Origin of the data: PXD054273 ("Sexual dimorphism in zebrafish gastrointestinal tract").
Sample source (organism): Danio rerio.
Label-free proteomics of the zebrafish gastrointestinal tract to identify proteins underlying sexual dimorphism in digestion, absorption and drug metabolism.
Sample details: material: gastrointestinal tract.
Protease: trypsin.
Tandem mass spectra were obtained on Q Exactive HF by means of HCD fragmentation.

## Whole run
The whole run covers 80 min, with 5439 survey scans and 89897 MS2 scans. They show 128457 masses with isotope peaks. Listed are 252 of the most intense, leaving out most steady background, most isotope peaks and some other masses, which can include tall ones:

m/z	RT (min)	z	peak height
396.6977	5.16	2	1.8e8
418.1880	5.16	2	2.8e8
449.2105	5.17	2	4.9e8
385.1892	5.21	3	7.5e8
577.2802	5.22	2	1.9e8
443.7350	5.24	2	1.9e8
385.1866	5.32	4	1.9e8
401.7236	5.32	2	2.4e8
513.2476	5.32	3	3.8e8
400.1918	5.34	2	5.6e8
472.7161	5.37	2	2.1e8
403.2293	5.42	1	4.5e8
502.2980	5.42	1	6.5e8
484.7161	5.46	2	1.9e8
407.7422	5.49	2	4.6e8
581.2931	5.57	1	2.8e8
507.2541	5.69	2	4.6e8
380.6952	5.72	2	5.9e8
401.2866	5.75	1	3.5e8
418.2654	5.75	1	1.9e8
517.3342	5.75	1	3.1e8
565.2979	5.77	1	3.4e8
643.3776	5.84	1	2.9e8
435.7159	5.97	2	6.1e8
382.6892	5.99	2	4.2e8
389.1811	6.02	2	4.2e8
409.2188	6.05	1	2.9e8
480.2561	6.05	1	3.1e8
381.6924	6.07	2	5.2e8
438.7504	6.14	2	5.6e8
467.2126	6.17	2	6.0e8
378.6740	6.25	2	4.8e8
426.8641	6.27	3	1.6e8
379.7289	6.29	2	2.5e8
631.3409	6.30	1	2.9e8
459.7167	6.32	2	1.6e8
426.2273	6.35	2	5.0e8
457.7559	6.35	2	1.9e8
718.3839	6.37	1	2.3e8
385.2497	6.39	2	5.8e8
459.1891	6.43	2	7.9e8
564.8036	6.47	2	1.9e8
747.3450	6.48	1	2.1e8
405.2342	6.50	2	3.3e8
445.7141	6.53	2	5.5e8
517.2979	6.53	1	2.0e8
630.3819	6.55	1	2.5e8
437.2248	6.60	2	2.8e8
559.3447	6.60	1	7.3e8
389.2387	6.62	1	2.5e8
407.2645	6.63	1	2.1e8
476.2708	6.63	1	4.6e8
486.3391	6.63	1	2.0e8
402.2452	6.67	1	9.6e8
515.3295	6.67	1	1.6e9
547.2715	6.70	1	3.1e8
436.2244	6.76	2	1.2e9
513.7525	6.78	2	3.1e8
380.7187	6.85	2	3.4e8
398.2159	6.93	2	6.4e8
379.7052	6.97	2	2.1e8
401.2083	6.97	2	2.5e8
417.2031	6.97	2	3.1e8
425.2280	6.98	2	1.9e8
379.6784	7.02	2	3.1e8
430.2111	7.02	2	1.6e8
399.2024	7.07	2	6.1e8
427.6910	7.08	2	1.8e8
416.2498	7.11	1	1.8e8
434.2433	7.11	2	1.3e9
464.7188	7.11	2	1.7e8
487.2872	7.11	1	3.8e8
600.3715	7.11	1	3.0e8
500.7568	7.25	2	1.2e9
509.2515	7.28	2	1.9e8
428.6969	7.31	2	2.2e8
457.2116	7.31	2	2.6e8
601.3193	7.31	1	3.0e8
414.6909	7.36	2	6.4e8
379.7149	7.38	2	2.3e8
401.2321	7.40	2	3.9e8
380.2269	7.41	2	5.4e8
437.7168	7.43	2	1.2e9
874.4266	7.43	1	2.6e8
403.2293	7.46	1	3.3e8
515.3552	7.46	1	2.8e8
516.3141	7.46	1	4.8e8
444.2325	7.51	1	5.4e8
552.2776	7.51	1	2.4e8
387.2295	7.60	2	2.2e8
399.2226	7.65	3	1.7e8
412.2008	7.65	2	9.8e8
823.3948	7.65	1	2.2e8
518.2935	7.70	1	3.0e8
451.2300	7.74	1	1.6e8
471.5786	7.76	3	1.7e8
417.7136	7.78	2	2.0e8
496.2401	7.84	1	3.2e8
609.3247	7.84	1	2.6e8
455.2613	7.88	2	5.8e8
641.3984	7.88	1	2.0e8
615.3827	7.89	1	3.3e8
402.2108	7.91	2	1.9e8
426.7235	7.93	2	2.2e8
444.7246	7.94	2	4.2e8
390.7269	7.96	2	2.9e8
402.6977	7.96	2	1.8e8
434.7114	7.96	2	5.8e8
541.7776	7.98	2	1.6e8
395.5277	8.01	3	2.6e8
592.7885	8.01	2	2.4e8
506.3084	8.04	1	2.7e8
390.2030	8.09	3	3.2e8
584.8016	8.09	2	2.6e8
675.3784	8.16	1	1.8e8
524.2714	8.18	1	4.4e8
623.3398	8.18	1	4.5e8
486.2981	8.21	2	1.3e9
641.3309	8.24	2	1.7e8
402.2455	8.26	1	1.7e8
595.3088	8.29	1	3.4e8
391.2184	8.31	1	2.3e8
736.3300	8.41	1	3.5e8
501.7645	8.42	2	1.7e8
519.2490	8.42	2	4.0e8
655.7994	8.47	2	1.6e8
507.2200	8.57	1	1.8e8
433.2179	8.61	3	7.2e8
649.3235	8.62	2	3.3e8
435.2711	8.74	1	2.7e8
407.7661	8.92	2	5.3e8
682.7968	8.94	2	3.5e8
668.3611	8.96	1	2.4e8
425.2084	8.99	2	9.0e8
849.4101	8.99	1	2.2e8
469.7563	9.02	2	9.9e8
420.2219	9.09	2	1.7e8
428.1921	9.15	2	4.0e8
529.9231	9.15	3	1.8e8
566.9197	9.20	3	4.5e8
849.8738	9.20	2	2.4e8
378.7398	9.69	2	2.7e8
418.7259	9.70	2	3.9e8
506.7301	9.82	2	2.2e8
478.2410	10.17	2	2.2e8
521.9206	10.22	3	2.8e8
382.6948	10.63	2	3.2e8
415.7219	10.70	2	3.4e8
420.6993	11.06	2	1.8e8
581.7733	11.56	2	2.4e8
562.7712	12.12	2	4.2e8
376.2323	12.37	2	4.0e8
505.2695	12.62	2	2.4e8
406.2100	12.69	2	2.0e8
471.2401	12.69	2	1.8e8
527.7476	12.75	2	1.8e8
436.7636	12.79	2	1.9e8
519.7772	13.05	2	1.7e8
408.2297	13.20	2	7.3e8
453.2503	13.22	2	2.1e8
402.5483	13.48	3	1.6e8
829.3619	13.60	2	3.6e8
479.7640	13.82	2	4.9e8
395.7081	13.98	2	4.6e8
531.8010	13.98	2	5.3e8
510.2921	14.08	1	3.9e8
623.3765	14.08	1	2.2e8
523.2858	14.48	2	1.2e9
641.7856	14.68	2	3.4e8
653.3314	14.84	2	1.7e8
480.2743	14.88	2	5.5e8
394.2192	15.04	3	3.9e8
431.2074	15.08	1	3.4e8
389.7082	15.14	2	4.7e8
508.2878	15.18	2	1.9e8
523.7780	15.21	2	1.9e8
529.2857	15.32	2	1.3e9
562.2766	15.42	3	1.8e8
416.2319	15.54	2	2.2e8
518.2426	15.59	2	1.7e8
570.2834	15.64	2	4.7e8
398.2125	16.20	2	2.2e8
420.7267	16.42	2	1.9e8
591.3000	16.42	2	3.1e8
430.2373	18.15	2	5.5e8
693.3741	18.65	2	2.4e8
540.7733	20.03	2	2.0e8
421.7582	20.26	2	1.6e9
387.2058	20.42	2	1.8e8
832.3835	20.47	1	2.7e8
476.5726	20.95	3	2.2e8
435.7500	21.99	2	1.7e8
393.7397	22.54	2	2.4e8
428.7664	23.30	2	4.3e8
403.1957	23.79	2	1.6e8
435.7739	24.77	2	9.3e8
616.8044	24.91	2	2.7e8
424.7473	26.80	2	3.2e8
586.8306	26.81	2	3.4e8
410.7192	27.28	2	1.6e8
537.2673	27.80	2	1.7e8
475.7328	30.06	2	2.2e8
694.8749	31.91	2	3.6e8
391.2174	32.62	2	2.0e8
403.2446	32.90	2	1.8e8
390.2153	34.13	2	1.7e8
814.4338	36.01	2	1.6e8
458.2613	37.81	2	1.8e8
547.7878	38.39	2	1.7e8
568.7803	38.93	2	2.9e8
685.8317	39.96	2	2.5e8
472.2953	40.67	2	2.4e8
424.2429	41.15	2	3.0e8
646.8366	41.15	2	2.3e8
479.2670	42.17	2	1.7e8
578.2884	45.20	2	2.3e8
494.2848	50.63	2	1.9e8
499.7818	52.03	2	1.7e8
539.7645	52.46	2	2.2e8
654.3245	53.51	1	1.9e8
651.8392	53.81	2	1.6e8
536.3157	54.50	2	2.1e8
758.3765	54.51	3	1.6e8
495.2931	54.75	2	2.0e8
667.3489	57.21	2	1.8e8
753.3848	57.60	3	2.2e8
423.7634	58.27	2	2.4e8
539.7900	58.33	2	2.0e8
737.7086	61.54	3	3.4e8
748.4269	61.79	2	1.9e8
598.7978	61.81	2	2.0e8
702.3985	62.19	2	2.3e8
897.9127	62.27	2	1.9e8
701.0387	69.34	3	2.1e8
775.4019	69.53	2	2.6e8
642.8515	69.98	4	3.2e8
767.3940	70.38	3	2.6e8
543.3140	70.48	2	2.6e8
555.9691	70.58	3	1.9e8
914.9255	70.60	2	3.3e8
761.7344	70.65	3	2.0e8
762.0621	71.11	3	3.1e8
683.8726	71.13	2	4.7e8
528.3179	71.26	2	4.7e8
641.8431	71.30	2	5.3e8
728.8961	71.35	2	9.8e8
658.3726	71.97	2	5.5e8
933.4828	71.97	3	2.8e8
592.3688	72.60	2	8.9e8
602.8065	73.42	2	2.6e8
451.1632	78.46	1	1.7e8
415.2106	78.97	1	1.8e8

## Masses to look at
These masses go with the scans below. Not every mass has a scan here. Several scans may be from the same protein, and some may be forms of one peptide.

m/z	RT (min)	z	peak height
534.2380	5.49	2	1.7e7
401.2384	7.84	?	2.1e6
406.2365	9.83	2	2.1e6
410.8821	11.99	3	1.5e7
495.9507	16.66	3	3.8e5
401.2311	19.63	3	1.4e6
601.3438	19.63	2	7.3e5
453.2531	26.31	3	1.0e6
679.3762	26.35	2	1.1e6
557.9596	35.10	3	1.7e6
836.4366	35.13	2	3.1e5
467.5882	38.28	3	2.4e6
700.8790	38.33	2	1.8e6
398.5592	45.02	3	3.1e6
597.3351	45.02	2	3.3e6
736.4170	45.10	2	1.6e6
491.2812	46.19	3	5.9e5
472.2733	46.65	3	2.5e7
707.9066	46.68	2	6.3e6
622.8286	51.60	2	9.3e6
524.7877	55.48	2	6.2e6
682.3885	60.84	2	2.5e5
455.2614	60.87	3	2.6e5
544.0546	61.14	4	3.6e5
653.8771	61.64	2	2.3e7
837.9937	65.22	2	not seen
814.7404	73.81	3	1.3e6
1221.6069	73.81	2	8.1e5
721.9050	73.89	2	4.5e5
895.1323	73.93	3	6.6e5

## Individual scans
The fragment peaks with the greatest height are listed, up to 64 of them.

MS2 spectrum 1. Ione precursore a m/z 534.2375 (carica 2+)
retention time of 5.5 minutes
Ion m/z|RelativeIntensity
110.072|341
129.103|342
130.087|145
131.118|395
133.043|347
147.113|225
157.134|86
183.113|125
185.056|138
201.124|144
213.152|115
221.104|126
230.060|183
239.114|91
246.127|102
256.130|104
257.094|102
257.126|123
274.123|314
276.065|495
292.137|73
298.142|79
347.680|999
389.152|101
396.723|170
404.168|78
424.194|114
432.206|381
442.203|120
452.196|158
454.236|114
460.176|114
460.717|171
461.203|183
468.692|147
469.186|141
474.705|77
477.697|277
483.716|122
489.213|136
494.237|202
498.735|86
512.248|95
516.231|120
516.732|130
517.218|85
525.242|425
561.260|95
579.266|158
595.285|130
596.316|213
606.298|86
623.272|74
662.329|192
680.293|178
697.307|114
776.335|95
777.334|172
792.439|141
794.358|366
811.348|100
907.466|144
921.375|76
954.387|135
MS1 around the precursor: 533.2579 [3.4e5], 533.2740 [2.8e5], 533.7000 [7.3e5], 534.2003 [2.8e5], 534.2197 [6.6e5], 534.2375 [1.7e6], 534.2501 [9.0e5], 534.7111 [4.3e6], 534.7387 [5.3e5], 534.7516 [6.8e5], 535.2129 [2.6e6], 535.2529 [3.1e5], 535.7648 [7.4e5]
Matched peaks:
257.126  y2+ +HT
442.203  y4+ +AN
579.266  y5+ +H
794.358  y7+ +NT
954.387  y8+ +C(cam)
477.697  y8++
274.123  b2+ +LC(cam)
489.213  b4+ +NT
697.307  b6+ +HA
811.348  b7+ +N
474.705  b8++ +H
239.114  y2-H2O+
424.194  y4-H2O+
561.260  y5-H2O+
776.335  y7-H2O+
777.334  y7-NH3+
468.692  y8-H2O++
469.186  y8-NH3++
680.293  b6-NH3+
246.127  a2+
525.242  p-H2O++
110.072  immonium H
133.043  immonium C(cam)
Call: LC(cam)NTHANHT
Posterior probability: 99%
Source protein: Myosin-11a isoform X1 (myh11a, A0A8M9QFE6)

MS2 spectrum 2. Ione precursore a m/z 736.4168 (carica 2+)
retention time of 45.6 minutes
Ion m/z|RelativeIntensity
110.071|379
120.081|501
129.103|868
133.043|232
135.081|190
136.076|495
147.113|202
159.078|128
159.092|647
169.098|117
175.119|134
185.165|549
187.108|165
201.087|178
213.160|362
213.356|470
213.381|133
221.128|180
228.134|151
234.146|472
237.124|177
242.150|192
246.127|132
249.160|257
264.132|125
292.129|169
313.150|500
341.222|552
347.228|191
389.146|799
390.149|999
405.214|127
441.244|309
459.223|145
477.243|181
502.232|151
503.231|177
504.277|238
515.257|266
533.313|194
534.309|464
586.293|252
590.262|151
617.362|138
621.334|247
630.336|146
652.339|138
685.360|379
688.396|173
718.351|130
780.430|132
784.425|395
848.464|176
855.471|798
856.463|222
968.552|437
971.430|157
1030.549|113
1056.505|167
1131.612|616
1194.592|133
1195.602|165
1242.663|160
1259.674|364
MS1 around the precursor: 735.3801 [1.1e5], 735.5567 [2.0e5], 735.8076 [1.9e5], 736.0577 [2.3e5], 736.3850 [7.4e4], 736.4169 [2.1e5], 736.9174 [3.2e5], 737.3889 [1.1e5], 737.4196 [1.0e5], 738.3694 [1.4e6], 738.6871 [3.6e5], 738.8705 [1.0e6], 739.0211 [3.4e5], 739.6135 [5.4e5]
Matched peaks:
147.113  y1+ +K
515.257  y4+ +SSH(cam)
586.293  y5+ +A
685.360  y6+ +V
784.425  y7+ +V
855.471  y8+ +A
968.552  y9+ +L
1131.612  y10+ +Y
1259.674  y11+ +Q
630.336  y11++
213.160  b2+ +VI
341.222  b3+ +Q
504.277  b4+ +Y
617.362  b5+ +L
688.396  b6+ +A
129.103  y1-H2O+
1242.663  y11-NH3+
621.334  y11-H2O++
185.165  a2+
405.214  int IQY
110.071  immonium H
136.076  immonium Y
Call: VIQYLAVVASSH(cam)K
Posterior probability: 70%
Alternative assignments: other (confidence 30%)
Source protein: Myosin-11a isoform X1 (myh11a, A0A8M9QFE6), if the peptide is right

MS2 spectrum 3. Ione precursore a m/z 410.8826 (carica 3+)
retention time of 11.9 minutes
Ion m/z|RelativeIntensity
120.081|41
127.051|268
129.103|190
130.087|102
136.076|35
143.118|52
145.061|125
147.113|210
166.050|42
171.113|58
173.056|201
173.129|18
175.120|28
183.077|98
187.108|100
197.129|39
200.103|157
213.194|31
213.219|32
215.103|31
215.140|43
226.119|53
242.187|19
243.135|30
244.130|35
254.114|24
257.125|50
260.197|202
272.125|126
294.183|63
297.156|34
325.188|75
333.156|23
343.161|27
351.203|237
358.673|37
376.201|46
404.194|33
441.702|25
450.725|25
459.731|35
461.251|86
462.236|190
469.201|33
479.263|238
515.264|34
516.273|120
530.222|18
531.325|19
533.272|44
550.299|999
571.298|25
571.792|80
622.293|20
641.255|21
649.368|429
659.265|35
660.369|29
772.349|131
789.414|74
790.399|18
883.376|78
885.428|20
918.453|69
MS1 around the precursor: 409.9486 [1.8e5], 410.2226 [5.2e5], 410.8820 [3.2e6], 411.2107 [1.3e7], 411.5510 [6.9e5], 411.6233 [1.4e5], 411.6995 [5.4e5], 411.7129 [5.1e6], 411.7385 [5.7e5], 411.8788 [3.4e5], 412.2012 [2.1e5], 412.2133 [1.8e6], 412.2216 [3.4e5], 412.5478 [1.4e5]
Matched peaks:
147.113  y1+ +K
260.197  y2+ +L
531.325  y4+ +RD
660.369  y5+ +E
789.414  y6+ +E
918.453  y7+ +E
459.731  y7++
516.273  y8++ +L
200.103  b2+ +AQ
129.103  y1-H2O+
130.087  y1-NH3+
242.187  y2-H2O+
450.725  y7-H2O++
571.298  y9-H2O++
571.792  y9-NH3++
183.077  b2-NH3+
530.222  int EERD
Call: AQLEEERDLK
Posterior probability: 99%
Source protein: Myosin-11a isoform X1 (myh11a, A0A8M9QFE6)

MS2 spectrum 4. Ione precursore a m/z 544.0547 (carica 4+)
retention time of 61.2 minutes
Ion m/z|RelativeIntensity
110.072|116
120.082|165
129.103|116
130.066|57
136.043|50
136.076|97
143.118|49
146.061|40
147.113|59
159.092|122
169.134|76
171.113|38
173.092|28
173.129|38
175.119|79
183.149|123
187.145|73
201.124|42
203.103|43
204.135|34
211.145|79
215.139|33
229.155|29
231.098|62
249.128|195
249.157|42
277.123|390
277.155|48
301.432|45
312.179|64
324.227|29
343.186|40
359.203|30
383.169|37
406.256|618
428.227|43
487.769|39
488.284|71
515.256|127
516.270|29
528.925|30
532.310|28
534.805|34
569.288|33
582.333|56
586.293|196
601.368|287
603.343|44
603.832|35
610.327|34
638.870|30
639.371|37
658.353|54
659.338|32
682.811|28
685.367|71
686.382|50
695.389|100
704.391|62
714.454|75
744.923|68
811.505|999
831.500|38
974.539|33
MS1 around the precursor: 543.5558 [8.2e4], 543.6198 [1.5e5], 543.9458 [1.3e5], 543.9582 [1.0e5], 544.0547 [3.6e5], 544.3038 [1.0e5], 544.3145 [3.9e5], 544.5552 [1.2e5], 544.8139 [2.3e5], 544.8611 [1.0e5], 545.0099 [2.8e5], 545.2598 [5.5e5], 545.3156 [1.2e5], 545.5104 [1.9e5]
Matched peaks:
147.113  y1+ +K
428.227  y3+ +SH(cam)
515.256  y4+ +S
586.293  y5+ +A
685.367  y6+ +V
343.186  y6++
231.098  b2+ +TE
695.389  b12++
744.923  b13++ +V
129.103  y1-H2O+
249.128  y4-H2O++
686.382  b12-H2O++
203.103  a2+
110.072  immonium H
136.076  immonium Y
Call: TENTKKVIQYLAVVASSH(cam)K
Posterior probability: 40%
Alternative assignments: other (confidence 60%)
Source protein: Myosin-11a isoform X1 (myh11a, A0A8M9QFE6), if the peptide is right

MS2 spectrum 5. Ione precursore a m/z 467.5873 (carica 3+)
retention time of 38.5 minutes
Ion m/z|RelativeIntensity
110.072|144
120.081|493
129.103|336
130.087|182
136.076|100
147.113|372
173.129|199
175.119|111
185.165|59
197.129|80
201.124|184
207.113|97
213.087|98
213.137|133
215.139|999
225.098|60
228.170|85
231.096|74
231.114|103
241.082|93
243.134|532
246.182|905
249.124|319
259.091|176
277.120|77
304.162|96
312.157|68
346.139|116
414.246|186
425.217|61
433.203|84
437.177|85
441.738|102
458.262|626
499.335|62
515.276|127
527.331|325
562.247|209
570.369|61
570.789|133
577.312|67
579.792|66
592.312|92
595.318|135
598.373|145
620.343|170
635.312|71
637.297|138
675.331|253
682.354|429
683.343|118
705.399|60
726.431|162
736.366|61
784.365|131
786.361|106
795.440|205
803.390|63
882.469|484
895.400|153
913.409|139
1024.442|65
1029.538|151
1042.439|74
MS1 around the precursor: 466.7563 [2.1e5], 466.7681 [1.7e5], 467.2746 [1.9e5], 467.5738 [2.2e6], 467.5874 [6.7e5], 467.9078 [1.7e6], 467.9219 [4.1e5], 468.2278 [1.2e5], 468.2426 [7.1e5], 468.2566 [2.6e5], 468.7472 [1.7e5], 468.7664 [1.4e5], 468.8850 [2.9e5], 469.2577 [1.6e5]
Matched peaks:
175.119  y1+ +R
304.162  y2+ +E
433.203  y3+ +E
562.247  y4+ +E
675.331  y5+ +L
803.390  y6+ +Q
414.246  b4+
527.331  b5+ +L
598.373  b6+ +A
726.431  b7+ +Q
786.361  y6-NH3+
499.335  a5+
570.369  a6+
Call: RTGVLAQLEEER
Posterior probability: 90%
Source protein: Myosin-11a isoform X1 (myh11a, A0A8M9QFE6)

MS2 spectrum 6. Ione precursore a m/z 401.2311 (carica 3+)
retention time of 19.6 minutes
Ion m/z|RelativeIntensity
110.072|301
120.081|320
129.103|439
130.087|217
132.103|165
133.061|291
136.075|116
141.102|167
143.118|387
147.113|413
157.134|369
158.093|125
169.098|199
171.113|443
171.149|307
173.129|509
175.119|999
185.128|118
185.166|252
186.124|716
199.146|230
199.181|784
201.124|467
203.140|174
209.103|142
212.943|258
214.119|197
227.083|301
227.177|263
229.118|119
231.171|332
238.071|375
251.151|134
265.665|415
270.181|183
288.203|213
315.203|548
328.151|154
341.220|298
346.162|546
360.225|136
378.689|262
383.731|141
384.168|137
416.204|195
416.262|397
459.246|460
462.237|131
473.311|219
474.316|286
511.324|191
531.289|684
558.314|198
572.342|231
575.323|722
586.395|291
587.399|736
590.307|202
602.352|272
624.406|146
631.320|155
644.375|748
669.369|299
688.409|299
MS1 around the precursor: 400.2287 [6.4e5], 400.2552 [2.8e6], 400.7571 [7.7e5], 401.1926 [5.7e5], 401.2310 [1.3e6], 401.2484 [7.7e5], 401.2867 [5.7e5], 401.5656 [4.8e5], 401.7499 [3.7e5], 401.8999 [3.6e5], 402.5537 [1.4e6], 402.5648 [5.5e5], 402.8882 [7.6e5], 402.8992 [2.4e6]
Matched peaks:
175.119  y1+ +R
288.203  y2+ +L
416.262  y3+ +Q
531.289  y4+ +D
644.375  y5+ +L
209.103  b2+ +AH
346.162  b3+ +H
459.246  b4+ +L
558.314  b5+ +V
158.093  y1-NH3+
328.151  b3-H2O+
110.072  immonium H
Call: AHHLVLDQLR
Posterior probability: 99%
Source protein: a variant or close relative of Myosin-11a isoform X1 (myh11a, A0A8M9QFE6)

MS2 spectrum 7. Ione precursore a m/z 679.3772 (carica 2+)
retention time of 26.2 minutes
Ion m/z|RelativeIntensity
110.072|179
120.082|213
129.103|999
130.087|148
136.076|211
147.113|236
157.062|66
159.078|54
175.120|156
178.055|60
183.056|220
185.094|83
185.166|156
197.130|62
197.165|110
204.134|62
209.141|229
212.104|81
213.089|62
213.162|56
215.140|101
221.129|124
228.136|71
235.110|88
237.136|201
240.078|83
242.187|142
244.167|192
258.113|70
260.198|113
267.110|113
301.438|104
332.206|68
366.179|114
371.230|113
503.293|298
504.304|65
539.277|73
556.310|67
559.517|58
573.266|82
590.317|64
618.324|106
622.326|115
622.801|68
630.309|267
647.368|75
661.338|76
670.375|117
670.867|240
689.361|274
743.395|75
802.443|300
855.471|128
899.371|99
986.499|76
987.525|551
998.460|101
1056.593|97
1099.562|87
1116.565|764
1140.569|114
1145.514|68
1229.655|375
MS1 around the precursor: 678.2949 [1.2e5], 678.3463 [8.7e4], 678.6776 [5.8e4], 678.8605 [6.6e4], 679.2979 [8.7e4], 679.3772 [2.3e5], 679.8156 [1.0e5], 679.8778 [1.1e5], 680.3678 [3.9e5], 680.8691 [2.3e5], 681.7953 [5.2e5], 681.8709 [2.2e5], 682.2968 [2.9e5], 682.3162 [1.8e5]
Matched peaks:
175.120  y1+ +R
503.293  y4+ +LQS
618.324  y5+ +D
689.361  y6+ +A
802.443  y7+ +L
987.525  y9+ +GQ
1116.565  y10+ +E
1229.655  y11+ +L
242.187  b2+ +KL
371.230  b3+ +E
556.310  b5+ +GQ
855.471  b8+ +LAD
539.277  b5-NH3+
670.375  p-H2O++
670.867  p-NH3++
Call: KLEGQLADLQSR
Posterior probability: 99%
Source protein: Myosin-11a isoform X1 (myh11a, A0A8M9QFE6)

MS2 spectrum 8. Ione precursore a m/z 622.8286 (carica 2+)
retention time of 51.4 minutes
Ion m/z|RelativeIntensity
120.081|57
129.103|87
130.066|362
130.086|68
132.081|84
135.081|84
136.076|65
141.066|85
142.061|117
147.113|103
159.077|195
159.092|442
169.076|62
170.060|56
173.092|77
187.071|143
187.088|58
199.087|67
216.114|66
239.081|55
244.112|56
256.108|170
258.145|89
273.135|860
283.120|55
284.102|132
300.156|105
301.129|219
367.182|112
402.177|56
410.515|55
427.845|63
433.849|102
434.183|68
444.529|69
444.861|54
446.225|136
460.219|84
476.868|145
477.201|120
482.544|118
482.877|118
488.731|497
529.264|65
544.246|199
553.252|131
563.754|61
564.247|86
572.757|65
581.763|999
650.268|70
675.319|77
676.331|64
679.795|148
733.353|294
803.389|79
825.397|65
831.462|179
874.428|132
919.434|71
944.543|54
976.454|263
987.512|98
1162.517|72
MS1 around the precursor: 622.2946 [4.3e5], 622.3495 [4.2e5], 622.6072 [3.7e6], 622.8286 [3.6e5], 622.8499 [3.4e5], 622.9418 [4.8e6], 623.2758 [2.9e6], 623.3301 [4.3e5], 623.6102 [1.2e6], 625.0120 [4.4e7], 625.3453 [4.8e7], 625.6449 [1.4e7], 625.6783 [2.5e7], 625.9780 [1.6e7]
Matched peaks:
803.389  y6+
874.428  y7+ +A
987.512  y8+ +L
159.077  b2+ +TG
258.145  b3+ +V
141.066  b2-H2O+
Call: TGVLAQLEEER
Posterior probability: 90%
Source protein: Myosin-11a isoform X1 (myh11a, A0A8M9QFE6)

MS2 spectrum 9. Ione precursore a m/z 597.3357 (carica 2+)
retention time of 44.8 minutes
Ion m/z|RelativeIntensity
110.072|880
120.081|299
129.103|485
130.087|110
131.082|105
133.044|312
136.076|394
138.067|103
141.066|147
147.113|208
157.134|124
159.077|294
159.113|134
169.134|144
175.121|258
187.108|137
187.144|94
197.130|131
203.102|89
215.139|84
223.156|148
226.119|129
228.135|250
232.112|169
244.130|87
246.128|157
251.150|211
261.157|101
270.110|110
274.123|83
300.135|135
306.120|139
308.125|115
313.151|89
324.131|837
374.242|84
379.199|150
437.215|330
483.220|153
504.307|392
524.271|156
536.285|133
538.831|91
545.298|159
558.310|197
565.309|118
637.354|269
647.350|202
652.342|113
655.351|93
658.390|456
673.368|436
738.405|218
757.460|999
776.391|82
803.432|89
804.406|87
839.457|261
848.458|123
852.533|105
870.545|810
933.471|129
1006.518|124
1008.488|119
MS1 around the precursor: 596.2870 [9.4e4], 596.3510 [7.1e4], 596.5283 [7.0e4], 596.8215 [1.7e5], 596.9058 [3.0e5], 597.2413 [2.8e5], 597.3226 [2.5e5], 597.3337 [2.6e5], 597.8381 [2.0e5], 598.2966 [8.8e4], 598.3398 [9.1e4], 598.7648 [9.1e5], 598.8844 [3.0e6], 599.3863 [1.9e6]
Matched peaks:
175.121  y1+ +R
658.390  y5+
757.460  y6+ +V
870.545  y7+ +L
504.307  y8++ +H
324.131  b3+ +DAH
437.215  b4+ +L
536.285  b5+ +V
852.533  y7-H2O+
306.120  b3-H2O+
159.077  a2+
223.156  int HL-CO
251.150  int HL
110.072  immonium H
Call: DAHLVLEQLR
Posterior probability: 99%
Source protein: Myosin-11a isoform X1 (myh11a, A0A8M9QFE6)

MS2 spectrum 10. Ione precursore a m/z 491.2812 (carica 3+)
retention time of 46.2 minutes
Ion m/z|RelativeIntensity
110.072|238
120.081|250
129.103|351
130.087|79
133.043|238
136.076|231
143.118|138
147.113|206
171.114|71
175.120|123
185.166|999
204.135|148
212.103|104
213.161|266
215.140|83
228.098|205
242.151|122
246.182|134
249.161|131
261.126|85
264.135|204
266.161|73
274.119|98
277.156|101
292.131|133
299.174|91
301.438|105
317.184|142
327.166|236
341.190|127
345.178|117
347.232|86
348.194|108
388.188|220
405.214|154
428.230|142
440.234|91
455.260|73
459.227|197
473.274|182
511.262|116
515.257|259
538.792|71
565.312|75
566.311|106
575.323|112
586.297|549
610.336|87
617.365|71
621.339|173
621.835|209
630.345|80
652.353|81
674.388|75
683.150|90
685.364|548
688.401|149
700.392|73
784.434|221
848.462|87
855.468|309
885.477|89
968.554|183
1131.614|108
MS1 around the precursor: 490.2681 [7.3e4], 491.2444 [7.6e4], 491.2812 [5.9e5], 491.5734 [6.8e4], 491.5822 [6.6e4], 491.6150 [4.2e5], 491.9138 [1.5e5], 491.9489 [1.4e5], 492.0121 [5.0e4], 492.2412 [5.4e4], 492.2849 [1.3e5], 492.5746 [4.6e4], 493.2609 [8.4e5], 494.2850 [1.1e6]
Matched peaks:
147.113  y1+ +K
341.190  y2+ +H(cam)
428.230  y3+ +S
515.257  y4+ +S
586.297  y5+ +A
685.364  y6+ +V
784.434  y7+ +V
855.468  y8+ +A
968.554  y9+ +L
1131.614  y10+ +Y
566.311  y10++
630.345  y11++ +Q
213.161  b2+ +VI
617.365  b5+ +QYL
688.401  b6+ +A
129.103  y1-H2O+
130.087  y1-NH3+
621.339  y11-H2O++
621.835  y11-NH3++
185.166  a2+
143.118  int AV-CO
171.114  int AV
242.151  int IQ
249.161  int YL-CO
264.135  int QY-CO
277.156  int YL
292.131  int QY
345.178  int VASS
348.194  int YLA
405.214  int IQY
110.072  immonium H
136.076  immonium Y
Call: VIQYLAVVASSH(cam)K
Posterior probability: 75%
Alternative assignments: other (confidence 25%)
Source protein: Myosin-11a isoform X1 (myh11a, A0A8M9QFE6), if the peptide is right

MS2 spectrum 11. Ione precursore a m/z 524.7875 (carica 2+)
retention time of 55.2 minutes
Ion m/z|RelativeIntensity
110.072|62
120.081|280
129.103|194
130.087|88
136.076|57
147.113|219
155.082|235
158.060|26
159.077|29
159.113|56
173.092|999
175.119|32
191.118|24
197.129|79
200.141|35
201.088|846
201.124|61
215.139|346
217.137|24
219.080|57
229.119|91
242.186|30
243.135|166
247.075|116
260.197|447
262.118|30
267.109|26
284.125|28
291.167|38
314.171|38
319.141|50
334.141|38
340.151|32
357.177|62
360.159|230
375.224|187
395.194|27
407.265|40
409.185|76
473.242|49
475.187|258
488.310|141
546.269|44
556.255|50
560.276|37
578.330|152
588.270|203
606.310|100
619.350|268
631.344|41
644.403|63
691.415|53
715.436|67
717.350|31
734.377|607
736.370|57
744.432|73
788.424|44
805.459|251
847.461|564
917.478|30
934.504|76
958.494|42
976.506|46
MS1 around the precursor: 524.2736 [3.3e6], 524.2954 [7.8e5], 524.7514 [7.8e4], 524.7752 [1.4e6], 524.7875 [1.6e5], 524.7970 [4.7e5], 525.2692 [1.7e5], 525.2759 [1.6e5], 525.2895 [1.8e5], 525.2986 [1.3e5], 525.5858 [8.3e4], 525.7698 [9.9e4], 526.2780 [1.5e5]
Matched peaks:
147.113  y1+ +K
644.403  y6+
715.436  y7+ +A
334.141  b3+ +ADF
129.103  y1-H2O+
130.087  y1-NH3+
200.141  y2-H2O+
201.124  y2-NH3+
159.077  a2+
120.081  immonium F
Call: ADFAIEALAK
Posterior probability: 45%
Alternative assignments: other (confidence 55%)
Source protein: Myosin-11a isoform X1 (myh11a, A0A8M9QFE6), if the peptide is right

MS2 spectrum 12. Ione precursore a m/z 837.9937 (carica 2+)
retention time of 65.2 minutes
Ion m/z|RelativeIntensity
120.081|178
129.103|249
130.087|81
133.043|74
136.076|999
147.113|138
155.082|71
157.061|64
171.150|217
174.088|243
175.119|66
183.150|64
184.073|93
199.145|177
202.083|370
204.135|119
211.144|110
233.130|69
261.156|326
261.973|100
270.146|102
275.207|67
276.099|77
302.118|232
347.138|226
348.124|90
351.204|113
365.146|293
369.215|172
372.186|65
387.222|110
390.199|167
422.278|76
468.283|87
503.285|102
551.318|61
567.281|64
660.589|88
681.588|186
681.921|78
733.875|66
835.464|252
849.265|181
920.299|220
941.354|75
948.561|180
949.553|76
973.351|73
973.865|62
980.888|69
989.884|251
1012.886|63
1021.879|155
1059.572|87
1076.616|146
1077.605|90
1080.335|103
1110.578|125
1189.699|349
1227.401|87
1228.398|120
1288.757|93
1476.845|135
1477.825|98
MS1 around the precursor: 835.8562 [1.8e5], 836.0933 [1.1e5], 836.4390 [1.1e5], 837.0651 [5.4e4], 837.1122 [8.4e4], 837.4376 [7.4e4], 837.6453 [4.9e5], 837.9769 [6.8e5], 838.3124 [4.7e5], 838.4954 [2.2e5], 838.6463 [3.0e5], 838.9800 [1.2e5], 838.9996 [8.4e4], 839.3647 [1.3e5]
Matched peaks:
147.113  y1+ +K
275.207  y2+ +K
422.278  y3+ +F
551.318  y4+ +E
835.464  y7+ +GNI
948.561  y8+ +L
1076.616  y9+ +Q
1189.699  y10+ +L
1288.757  y11+ +V
1476.845  y13+ +ST
199.145  b2+ +VV
387.222  b4+ +ST
129.103  y1-H2O+
130.087  y1-NH3+
1059.572  y9-NH3+
369.215  b4-H2O+
468.283  b5-H2O+
171.150  a2+
120.081  immonium F
Call: VVSTVLQLGNIEFKK
Posterior probability: 99%
Source protein: Myosin-11a isoform X1 (myh11a, A0A8M9QFE6)

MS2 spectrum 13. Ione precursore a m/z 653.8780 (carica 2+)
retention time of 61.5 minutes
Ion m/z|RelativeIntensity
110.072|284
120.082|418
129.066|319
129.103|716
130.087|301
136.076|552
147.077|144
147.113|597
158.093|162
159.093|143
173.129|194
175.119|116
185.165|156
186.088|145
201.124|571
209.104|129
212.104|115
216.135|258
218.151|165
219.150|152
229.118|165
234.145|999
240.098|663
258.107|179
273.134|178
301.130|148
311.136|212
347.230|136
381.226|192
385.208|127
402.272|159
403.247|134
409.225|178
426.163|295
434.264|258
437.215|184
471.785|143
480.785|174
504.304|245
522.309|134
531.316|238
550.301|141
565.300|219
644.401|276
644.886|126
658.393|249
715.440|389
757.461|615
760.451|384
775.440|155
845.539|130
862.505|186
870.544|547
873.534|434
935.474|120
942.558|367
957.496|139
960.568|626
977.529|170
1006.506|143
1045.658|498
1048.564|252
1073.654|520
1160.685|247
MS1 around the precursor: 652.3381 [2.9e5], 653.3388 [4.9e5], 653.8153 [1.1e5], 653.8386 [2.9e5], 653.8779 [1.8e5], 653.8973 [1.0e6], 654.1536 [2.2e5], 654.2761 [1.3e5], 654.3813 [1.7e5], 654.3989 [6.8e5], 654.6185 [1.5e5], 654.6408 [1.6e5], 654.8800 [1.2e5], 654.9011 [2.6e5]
Relative to scan 9, this peptide measures about 113.08 Da heavier. Shared peaks include scan 9's y1+, y5+, y6+, y7+ and y8++. Shifted by that mass: that scan's b3+ to 437.215 (b4+ here), b4+ to 550.301 (b5+ here).
Matched peaks:
175.119  y1+ +R
658.393  y5+
757.461  y6+ +V
870.544  y7+ +L
504.304  y8++ +H
229.118  b2+ +LD
437.215  b4+ +AH
550.301  b5+ +L
158.093  y1-NH3+
531.316  y9-NH3++
201.124  a2+
110.072  immonium H
Call: LDAHLVLEQLR
Posterior probability: 99%
Source protein: Myosin-11a isoform X1 (myh11a, A0A8M9QFE6)
Further peaks fit a co-eluting peptide: FVRPFLISISK [z=2] - y1+ 147.113, y2+ 234.145, y3+ 347.230, b3+ 403.247, y4+ 434.264, b6+ 760.451, b7+ 873.534, b8+ 960.568, b9+ 1073.654, b10+ 1160.685

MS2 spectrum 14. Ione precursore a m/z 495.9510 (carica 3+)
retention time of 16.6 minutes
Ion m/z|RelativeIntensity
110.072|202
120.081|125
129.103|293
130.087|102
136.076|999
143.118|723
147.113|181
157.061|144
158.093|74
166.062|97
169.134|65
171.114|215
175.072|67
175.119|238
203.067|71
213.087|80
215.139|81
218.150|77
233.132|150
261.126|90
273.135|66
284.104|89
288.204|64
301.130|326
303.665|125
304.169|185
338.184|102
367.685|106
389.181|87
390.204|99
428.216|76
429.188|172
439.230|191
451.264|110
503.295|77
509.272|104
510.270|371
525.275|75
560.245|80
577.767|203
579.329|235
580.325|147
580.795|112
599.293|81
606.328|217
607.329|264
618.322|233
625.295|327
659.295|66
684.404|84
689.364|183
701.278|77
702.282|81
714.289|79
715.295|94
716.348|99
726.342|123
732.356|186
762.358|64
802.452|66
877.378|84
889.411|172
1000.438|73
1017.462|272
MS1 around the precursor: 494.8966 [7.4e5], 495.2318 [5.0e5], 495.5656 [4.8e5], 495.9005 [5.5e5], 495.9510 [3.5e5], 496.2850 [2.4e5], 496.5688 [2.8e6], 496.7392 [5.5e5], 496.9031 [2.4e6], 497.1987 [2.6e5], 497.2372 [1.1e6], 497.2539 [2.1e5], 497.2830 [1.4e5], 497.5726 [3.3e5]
Relative to scan 7, the neutral mass is about 128.09 Da heavier. Recurring here: scan 7's y1+, y4+, y5+, y6+ and y7+. Moved by the same mass: that scan's b5+ to 684.404 (b6+ here).
Matched peaks:
175.119  y1+ +R
503.295  y4+ +LQS
618.322  y5+ +D
689.364  y6+ +A
802.452  y7+ +L
129.103  b2++ +KK
684.404  b6+
158.093  y1-NH3+
606.328  y11-H2O++
Call: KKLEGQLADLQSR
Posterior probability: 99%
Source protein: Myosin-11a isoform X1 (myh11a, A0A8M9QFE6)
Further peaks fit a co-eluting peptide: AVYHQYTDATYR [z=3] - b2+ 171.114, y2+ 338.184, y3+ 439.230, y4+ 510.270, b5+ 599.293, y5+ 625.295, y6+ 726.342, b6+ 762.358, y7+ 889.411, y8+ 1017.462

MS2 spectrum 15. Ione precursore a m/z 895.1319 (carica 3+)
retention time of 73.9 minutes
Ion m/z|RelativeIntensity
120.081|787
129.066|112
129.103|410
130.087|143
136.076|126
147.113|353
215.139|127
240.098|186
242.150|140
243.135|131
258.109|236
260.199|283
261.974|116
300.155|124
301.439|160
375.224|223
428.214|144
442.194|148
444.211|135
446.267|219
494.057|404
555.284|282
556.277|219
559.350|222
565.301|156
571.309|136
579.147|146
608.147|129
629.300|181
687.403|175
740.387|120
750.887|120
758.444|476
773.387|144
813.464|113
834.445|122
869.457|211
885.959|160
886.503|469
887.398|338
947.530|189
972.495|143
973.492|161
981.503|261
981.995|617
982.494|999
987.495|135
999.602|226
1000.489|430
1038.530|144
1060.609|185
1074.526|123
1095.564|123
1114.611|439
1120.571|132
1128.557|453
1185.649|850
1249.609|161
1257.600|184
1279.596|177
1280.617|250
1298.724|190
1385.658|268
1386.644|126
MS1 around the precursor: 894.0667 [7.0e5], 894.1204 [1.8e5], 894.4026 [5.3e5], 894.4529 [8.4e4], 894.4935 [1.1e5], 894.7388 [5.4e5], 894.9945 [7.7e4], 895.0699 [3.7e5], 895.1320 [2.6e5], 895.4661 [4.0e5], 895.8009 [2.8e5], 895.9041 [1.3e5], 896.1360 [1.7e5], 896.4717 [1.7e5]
Matched peaks:
147.113  y1+ +K
260.199  y2+ +L
375.224  y3+ +D
446.267  y4+ +A
559.350  y5+ +I
687.403  y6+ +Q
758.444  y7+ +A
886.503  y8+ +Q
999.602  y9+ +L
1114.611  y10+ +D
1185.649  y11+ +A
1298.724  y12+ +I
571.309  b5+
887.398  b8+ +SND
444.211  b8++
1000.489  b9+ +L
1128.557  b10+ +Q
1257.600  b11+ +E
629.300  b11++
1385.658  b12+ +Q
129.103  y1-H2O+
130.087  y1-NH3+
982.494  b9-H2O+
556.277  b10-NH3++
215.139  int LE-CO
240.098  int QE-H2O
242.150  int LQ
243.135  int LE
258.109  int QE
300.155  int IAD
428.214  int QIAD
Call: KLEAESNDLQEQIADLQAQIADLK
Posterior probability: 99%
Source protein: Myosin-11a isoform X1 (myh11a, A0A8M9QFE6)

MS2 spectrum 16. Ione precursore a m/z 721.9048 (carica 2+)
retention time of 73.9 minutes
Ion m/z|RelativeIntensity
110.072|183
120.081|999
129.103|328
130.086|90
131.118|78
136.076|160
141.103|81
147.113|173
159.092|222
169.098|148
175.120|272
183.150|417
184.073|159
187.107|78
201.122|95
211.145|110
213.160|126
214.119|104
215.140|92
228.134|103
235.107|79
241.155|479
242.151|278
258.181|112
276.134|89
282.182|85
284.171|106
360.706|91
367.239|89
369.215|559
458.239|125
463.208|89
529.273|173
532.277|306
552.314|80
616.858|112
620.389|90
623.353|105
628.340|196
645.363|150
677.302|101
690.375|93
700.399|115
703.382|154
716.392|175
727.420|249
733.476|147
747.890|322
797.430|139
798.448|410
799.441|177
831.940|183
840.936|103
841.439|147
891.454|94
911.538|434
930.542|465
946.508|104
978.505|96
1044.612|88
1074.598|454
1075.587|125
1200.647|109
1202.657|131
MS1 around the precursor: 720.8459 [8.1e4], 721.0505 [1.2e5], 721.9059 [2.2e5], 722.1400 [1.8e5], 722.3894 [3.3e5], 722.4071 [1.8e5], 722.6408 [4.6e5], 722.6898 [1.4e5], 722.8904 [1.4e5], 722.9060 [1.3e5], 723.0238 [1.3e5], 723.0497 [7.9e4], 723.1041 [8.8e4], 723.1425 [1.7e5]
Matched peaks:
147.113  y1+ +K
284.171  y2+ +H
458.239  y4+ +SS
529.273  y5+ +A
628.340  y6+ +V
727.420  y7+ +V
798.448  y8+ +A
911.538  y9+ +L
1074.598  y10+ +Y
1202.657  y11+ +Q
241.155  b2+ +(fo)-VI
369.215  b3+ +Q
532.277  b4+ +Y
645.363  b5+ +L
716.392  b6+ +A
129.103  y1-H2O+
130.086  y1-NH3+
213.160  a2+
110.072  immonium H
136.076  immonium Y
Call: (fo)-VIQYLAVVASSHK
Posterior probability: 90%
Source protein: Myosin-11a isoform X1 (myh11a, A0A8M9QFE6)

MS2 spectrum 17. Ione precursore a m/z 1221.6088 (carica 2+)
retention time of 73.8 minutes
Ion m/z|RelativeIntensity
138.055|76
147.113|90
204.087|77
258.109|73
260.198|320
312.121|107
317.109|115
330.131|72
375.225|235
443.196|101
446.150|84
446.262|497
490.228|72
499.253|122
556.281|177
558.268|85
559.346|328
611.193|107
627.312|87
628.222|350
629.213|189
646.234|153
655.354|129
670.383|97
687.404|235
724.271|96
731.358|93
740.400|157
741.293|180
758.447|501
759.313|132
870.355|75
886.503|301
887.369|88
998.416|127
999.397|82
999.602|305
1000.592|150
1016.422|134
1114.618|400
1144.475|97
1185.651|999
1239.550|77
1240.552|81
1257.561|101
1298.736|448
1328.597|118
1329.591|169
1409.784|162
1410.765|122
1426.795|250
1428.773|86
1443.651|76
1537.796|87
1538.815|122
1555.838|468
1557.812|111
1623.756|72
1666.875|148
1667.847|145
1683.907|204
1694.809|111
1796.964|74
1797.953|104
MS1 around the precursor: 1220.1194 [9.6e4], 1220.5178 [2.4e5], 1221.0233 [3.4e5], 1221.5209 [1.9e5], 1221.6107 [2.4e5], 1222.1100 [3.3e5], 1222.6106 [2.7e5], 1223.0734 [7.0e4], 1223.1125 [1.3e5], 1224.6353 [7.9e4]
Compared with scan 15, this peptide measures about 241.17 Da lighter. Shared peaks include that scan's y4+, y5+, y6+, y7+, y8+, y10+, y11+ and y12+. Shifted by that mass: scan 15's b5+ to 330.131 (b3+ here), b8+ to 646.234 (b6+ here), b9+ to 759.313 (b7+ here), b10+ to 887.369 (b8+ here), b11+ to 1016.422 (b9+ here).
Matched peaks:
147.113  y1+ +K
260.198  y2+ +L
375.225  y3+ +D
446.262  y4+ +A
559.346  y5+ +I
687.404  y6+ +Q
758.447  y7+ +A
886.503  y8+ +Q
1114.618  y10+ +DL
1185.651  y11+ +A
1298.736  y12+ +I
1426.795  y13+ +Q
1555.838  y14+ +E
1683.907  y15+ +Q
1796.964  y16+ +L
330.131  b3+ +EAE
646.234  b6+ +SND
759.313  b7+ +L
887.369  b8+ +Q
1016.422  b9+ +E
1144.475  b10+ +Q
1257.561  b11+ +I
1328.597  b12+ +A
670.383  y6-NH3+
1538.815  y14-NH3+
1666.875  y15-NH3+
312.121  b3-H2O+
628.222  b6-H2O+
629.213  b6-NH3+
870.355  b8-NH3+
998.416  b9-H2O+
999.397  b9-NH3+
1239.550  b11-H2O+
258.109  int QE
317.109  int SND
446.150  int ESND
499.253  int LQEQ
1240.552  b11-H2O+ isotope
1329.591  b12+ isotope
1797.953  y16+ isotope
Call: EAESNDLQEQIADLQAQIADLK
Posterior probability: 99%
Source protein: Myosin-11a isoform X1 (myh11a, A0A8M9QFE6)

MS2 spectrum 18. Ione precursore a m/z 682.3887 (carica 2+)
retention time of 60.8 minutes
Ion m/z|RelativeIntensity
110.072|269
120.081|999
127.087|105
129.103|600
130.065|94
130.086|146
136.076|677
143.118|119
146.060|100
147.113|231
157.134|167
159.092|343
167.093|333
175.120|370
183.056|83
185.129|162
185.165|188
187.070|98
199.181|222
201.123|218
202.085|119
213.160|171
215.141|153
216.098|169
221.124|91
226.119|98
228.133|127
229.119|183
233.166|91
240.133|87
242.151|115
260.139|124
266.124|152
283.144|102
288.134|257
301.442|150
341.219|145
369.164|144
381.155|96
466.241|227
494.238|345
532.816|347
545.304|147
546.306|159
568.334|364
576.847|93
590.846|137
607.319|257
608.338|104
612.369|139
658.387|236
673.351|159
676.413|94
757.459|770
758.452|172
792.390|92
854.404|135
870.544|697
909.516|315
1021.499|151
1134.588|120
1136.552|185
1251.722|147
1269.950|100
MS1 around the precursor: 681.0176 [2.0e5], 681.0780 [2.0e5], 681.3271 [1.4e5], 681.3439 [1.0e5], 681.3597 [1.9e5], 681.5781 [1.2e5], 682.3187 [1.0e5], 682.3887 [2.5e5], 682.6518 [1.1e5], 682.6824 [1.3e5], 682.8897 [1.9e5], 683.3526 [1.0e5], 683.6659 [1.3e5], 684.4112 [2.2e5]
Relative to scan 13, the neutral mass is about 57.02 Da heavier. The peaks in common include scan 13's b2+, y1+, y5+, y6+ and y7+. Shifted by that mass, divided by the ion's charge: that scan's b4+ to 494.238, b5+ to 607.319, y8++ to 532.816.
Matched peaks:
175.120  y1+ +R
545.304  y4+ +EQL
658.387  y5+ +L
757.459  y6+ +V
870.544  y7+ +L
532.816  y8++ +H(cam)
568.334  y9++ +A
229.119  b2+ +LD
494.238  b4+ +AH(cam)
607.319  b5+ +L
201.123  a2+
466.241  a4+
381.155  int DAH(cam)
110.072  immonium H
Call: LDAH(cam)LVLEQLR
Posterior probability: 75%
Alternative assignments: other (confidence 25%)
Source protein: Myosin-11a isoform X1 (myh11a, A0A8M9QFE6), if the peptide is right

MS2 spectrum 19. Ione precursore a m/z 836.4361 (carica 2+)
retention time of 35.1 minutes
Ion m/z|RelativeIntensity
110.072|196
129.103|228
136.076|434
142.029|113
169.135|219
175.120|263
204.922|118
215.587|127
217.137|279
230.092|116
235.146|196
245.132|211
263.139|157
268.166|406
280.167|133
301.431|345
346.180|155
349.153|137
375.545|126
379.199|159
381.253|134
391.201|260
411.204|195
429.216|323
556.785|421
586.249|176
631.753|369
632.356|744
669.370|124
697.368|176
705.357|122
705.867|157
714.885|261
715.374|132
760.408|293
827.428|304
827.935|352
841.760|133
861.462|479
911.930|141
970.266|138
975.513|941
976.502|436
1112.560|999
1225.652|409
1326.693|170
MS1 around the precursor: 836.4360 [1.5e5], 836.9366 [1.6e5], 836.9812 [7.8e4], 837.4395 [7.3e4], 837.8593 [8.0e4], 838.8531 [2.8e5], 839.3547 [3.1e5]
Matched peaks:
175.120  y1+ +R
632.356  y5+
760.408  y6+ +Q
861.462  y7+ +T
975.513  y8+ +N
1112.560  y9+ +H
556.785  y9++
1225.652  y10+ +L
1326.693  y11+ +T
245.132  b2+ +LM
346.180  b3+ +T
697.368  b6+ +TLH
705.867  y12-NH3++
429.216  b4-H2O+
217.137  a2+
827.428  p-H2O++
827.935  p-NH3++
110.072  immonium H
Call: LMTTLHNTQPNFVR
Posterior probability: 99%
Source protein: Myosin-11a isoform X1 (myh11a, A0A8M9QFE6)

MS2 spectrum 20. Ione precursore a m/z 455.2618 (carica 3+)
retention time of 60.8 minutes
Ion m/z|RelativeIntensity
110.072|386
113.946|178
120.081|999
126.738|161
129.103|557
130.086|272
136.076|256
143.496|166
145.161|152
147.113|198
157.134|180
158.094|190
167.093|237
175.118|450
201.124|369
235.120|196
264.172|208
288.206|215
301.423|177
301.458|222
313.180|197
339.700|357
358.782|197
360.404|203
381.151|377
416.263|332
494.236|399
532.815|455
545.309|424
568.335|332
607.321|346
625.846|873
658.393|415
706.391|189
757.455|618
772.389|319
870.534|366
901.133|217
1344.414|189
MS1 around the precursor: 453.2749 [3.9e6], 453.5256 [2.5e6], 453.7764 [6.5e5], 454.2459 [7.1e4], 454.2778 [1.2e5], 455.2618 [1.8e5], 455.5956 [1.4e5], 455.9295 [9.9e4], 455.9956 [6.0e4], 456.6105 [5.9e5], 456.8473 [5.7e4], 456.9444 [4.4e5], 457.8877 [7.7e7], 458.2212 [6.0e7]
Against scan 13, this peptide measures about 57.02 Da heavier. Shared peaks include scan 13's y1+, y5+, y6+ and y7+. Shifted by that mass, divided by the ion's charge: scan 13's b4+ to 494.236, b5+ to 607.321, y8++ to 532.815.
Matched peaks:
175.118  y1+ +R
288.206  y2+ +L
416.263  y3+ +Q
545.309  y4+ +E
658.393  y5+ +L
757.455  y6+ +V
870.534  y7+ +L
532.815  y8++ +H(cam)
568.335  y9++ +A
625.846  y10++ +D
494.236  b4+
607.321  b5+ +L
706.391  b6+ +V
158.094  y1-NH3+
201.124  a2+
381.151  int DAH(cam)
110.072  immonium H
Call: LDAH(cam)LVLEQLR
Posterior probability: 90%
Source protein: Myosin-11a isoform X1 (myh11a, A0A8M9QFE6)

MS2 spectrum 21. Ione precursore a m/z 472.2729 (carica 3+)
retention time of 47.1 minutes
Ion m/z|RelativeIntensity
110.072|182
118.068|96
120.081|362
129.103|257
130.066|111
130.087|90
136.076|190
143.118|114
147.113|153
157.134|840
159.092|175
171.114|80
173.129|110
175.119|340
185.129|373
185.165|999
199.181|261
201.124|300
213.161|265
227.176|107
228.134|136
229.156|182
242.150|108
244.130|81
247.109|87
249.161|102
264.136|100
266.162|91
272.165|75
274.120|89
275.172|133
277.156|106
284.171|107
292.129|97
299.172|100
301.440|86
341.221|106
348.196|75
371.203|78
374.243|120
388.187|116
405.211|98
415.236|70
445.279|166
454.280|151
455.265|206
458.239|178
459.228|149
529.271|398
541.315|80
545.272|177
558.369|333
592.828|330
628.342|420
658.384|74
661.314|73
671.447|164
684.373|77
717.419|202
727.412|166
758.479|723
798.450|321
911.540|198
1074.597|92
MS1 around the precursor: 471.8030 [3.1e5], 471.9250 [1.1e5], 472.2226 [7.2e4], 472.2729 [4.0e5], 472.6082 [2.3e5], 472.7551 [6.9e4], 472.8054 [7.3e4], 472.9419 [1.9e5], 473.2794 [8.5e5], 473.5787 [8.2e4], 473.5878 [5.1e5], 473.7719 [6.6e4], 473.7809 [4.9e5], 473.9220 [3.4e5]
Relative to scan 16, this peptide measures about 28.00 Da lighter. The peaks in common include that scan's y2+, y4+, y5+, y6+, y7+, y8+, y9+ and y10+. Moved by the same mass: that scan's b2+ to 213.161, b3+ to 341.221.
Matched peaks:
147.113  y1+ +K
284.171  y2+ +H
371.203  y3+ +S
458.239  y4+ +S
529.271  y5+ +A
628.342  y6+ +V
727.412  y7+ +V
798.450  y8+ +A
911.540  y9+ +L
1074.597  y10+ +Y
658.384  y12++ +IQ
213.161  b2+ +VI
341.221  b3+ +Q
129.103  y1-H2O+
130.087  y1-NH3+
266.162  y2-H2O+
592.828  y11-H2O++
185.165  a2+
348.196  int YLA
405.211  int IQY
110.072  immonium H
136.076  immonium Y
Call: VIQYLAVVASSHK
Posterior probability: 99%
Source protein: Myosin-11a isoform X1 (myh11a, A0A8M9QFE6)

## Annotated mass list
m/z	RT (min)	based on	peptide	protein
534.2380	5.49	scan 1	LC(cam)NTHANHT	myh11a
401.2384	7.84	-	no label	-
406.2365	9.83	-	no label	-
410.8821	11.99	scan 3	AQLEEERDLK	myh11a
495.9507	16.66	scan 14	KKLEGQLADLQSR	myh11a
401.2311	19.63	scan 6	AHHLVLDQLR	a variant or close relative of myh11a
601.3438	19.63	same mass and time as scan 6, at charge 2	AHHLVLDQLR	a variant or close relative of myh11a
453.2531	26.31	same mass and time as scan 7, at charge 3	KLEGQLADLQSR	myh11a
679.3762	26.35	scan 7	KLEGQLADLQSR	myh11a
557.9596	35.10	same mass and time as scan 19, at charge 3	LMTTLHNTQPNFVR	myh11a
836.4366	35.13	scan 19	LMTTLHNTQPNFVR	myh11a
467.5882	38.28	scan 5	RTGVLAQLEEER	myh11a
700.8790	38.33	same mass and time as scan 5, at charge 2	RTGVLAQLEEER	myh11a
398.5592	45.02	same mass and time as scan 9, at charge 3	DAHLVLEQLR	myh11a
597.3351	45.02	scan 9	DAHLVLEQLR	myh11a
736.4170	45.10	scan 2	VIQYLAVVASSH(cam)K (uncertain)	myh11a, if the peptide is right
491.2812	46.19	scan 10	VIQYLAVVASSH(cam)K (uncertain)	myh11a, if the peptide is right
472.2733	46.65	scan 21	VIQYLAVVASSHK	myh11a
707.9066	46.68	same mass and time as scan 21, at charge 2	VIQYLAVVASSHK	myh11a
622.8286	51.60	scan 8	TGVLAQLEEER	myh11a
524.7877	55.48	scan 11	ADFAIEALAK (only a guess)	myh11a, if the peptide is right
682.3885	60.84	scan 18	LDAH(cam)LVLEQLR (uncertain)	myh11a, if the peptide is right
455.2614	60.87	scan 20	LDAH(cam)LVLEQLR	myh11a
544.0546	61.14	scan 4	TENTKKVIQYLAVVASSH(cam)K (only a guess)	myh11a, if the peptide is right
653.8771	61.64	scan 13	LDAHLVLEQLR	myh11a
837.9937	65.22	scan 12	VVSTVLQLGNIEFKK	myh11a
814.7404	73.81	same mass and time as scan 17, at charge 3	EAESNDLQEQIADLQAQIADLK	myh11a
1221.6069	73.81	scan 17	EAESNDLQEQIADLQAQIADLK	myh11a
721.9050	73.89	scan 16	(fo)-VIQYLAVVASSHK	myh11a
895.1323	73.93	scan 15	KLEAESNDLQEQIADLQAQIADLK	myh11a

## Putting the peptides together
- Scans 1, 3, 5, 6, 7, 8, 9, 12, 13, 14, 15, 16, 17, 19, 20 and 21: 14 peptides of Myosin-11a isoform X1 (myh11a, A0A8M9QFE6) or of its close relatives. Scans 2, 4, 10, 11 and 18 may belong here too.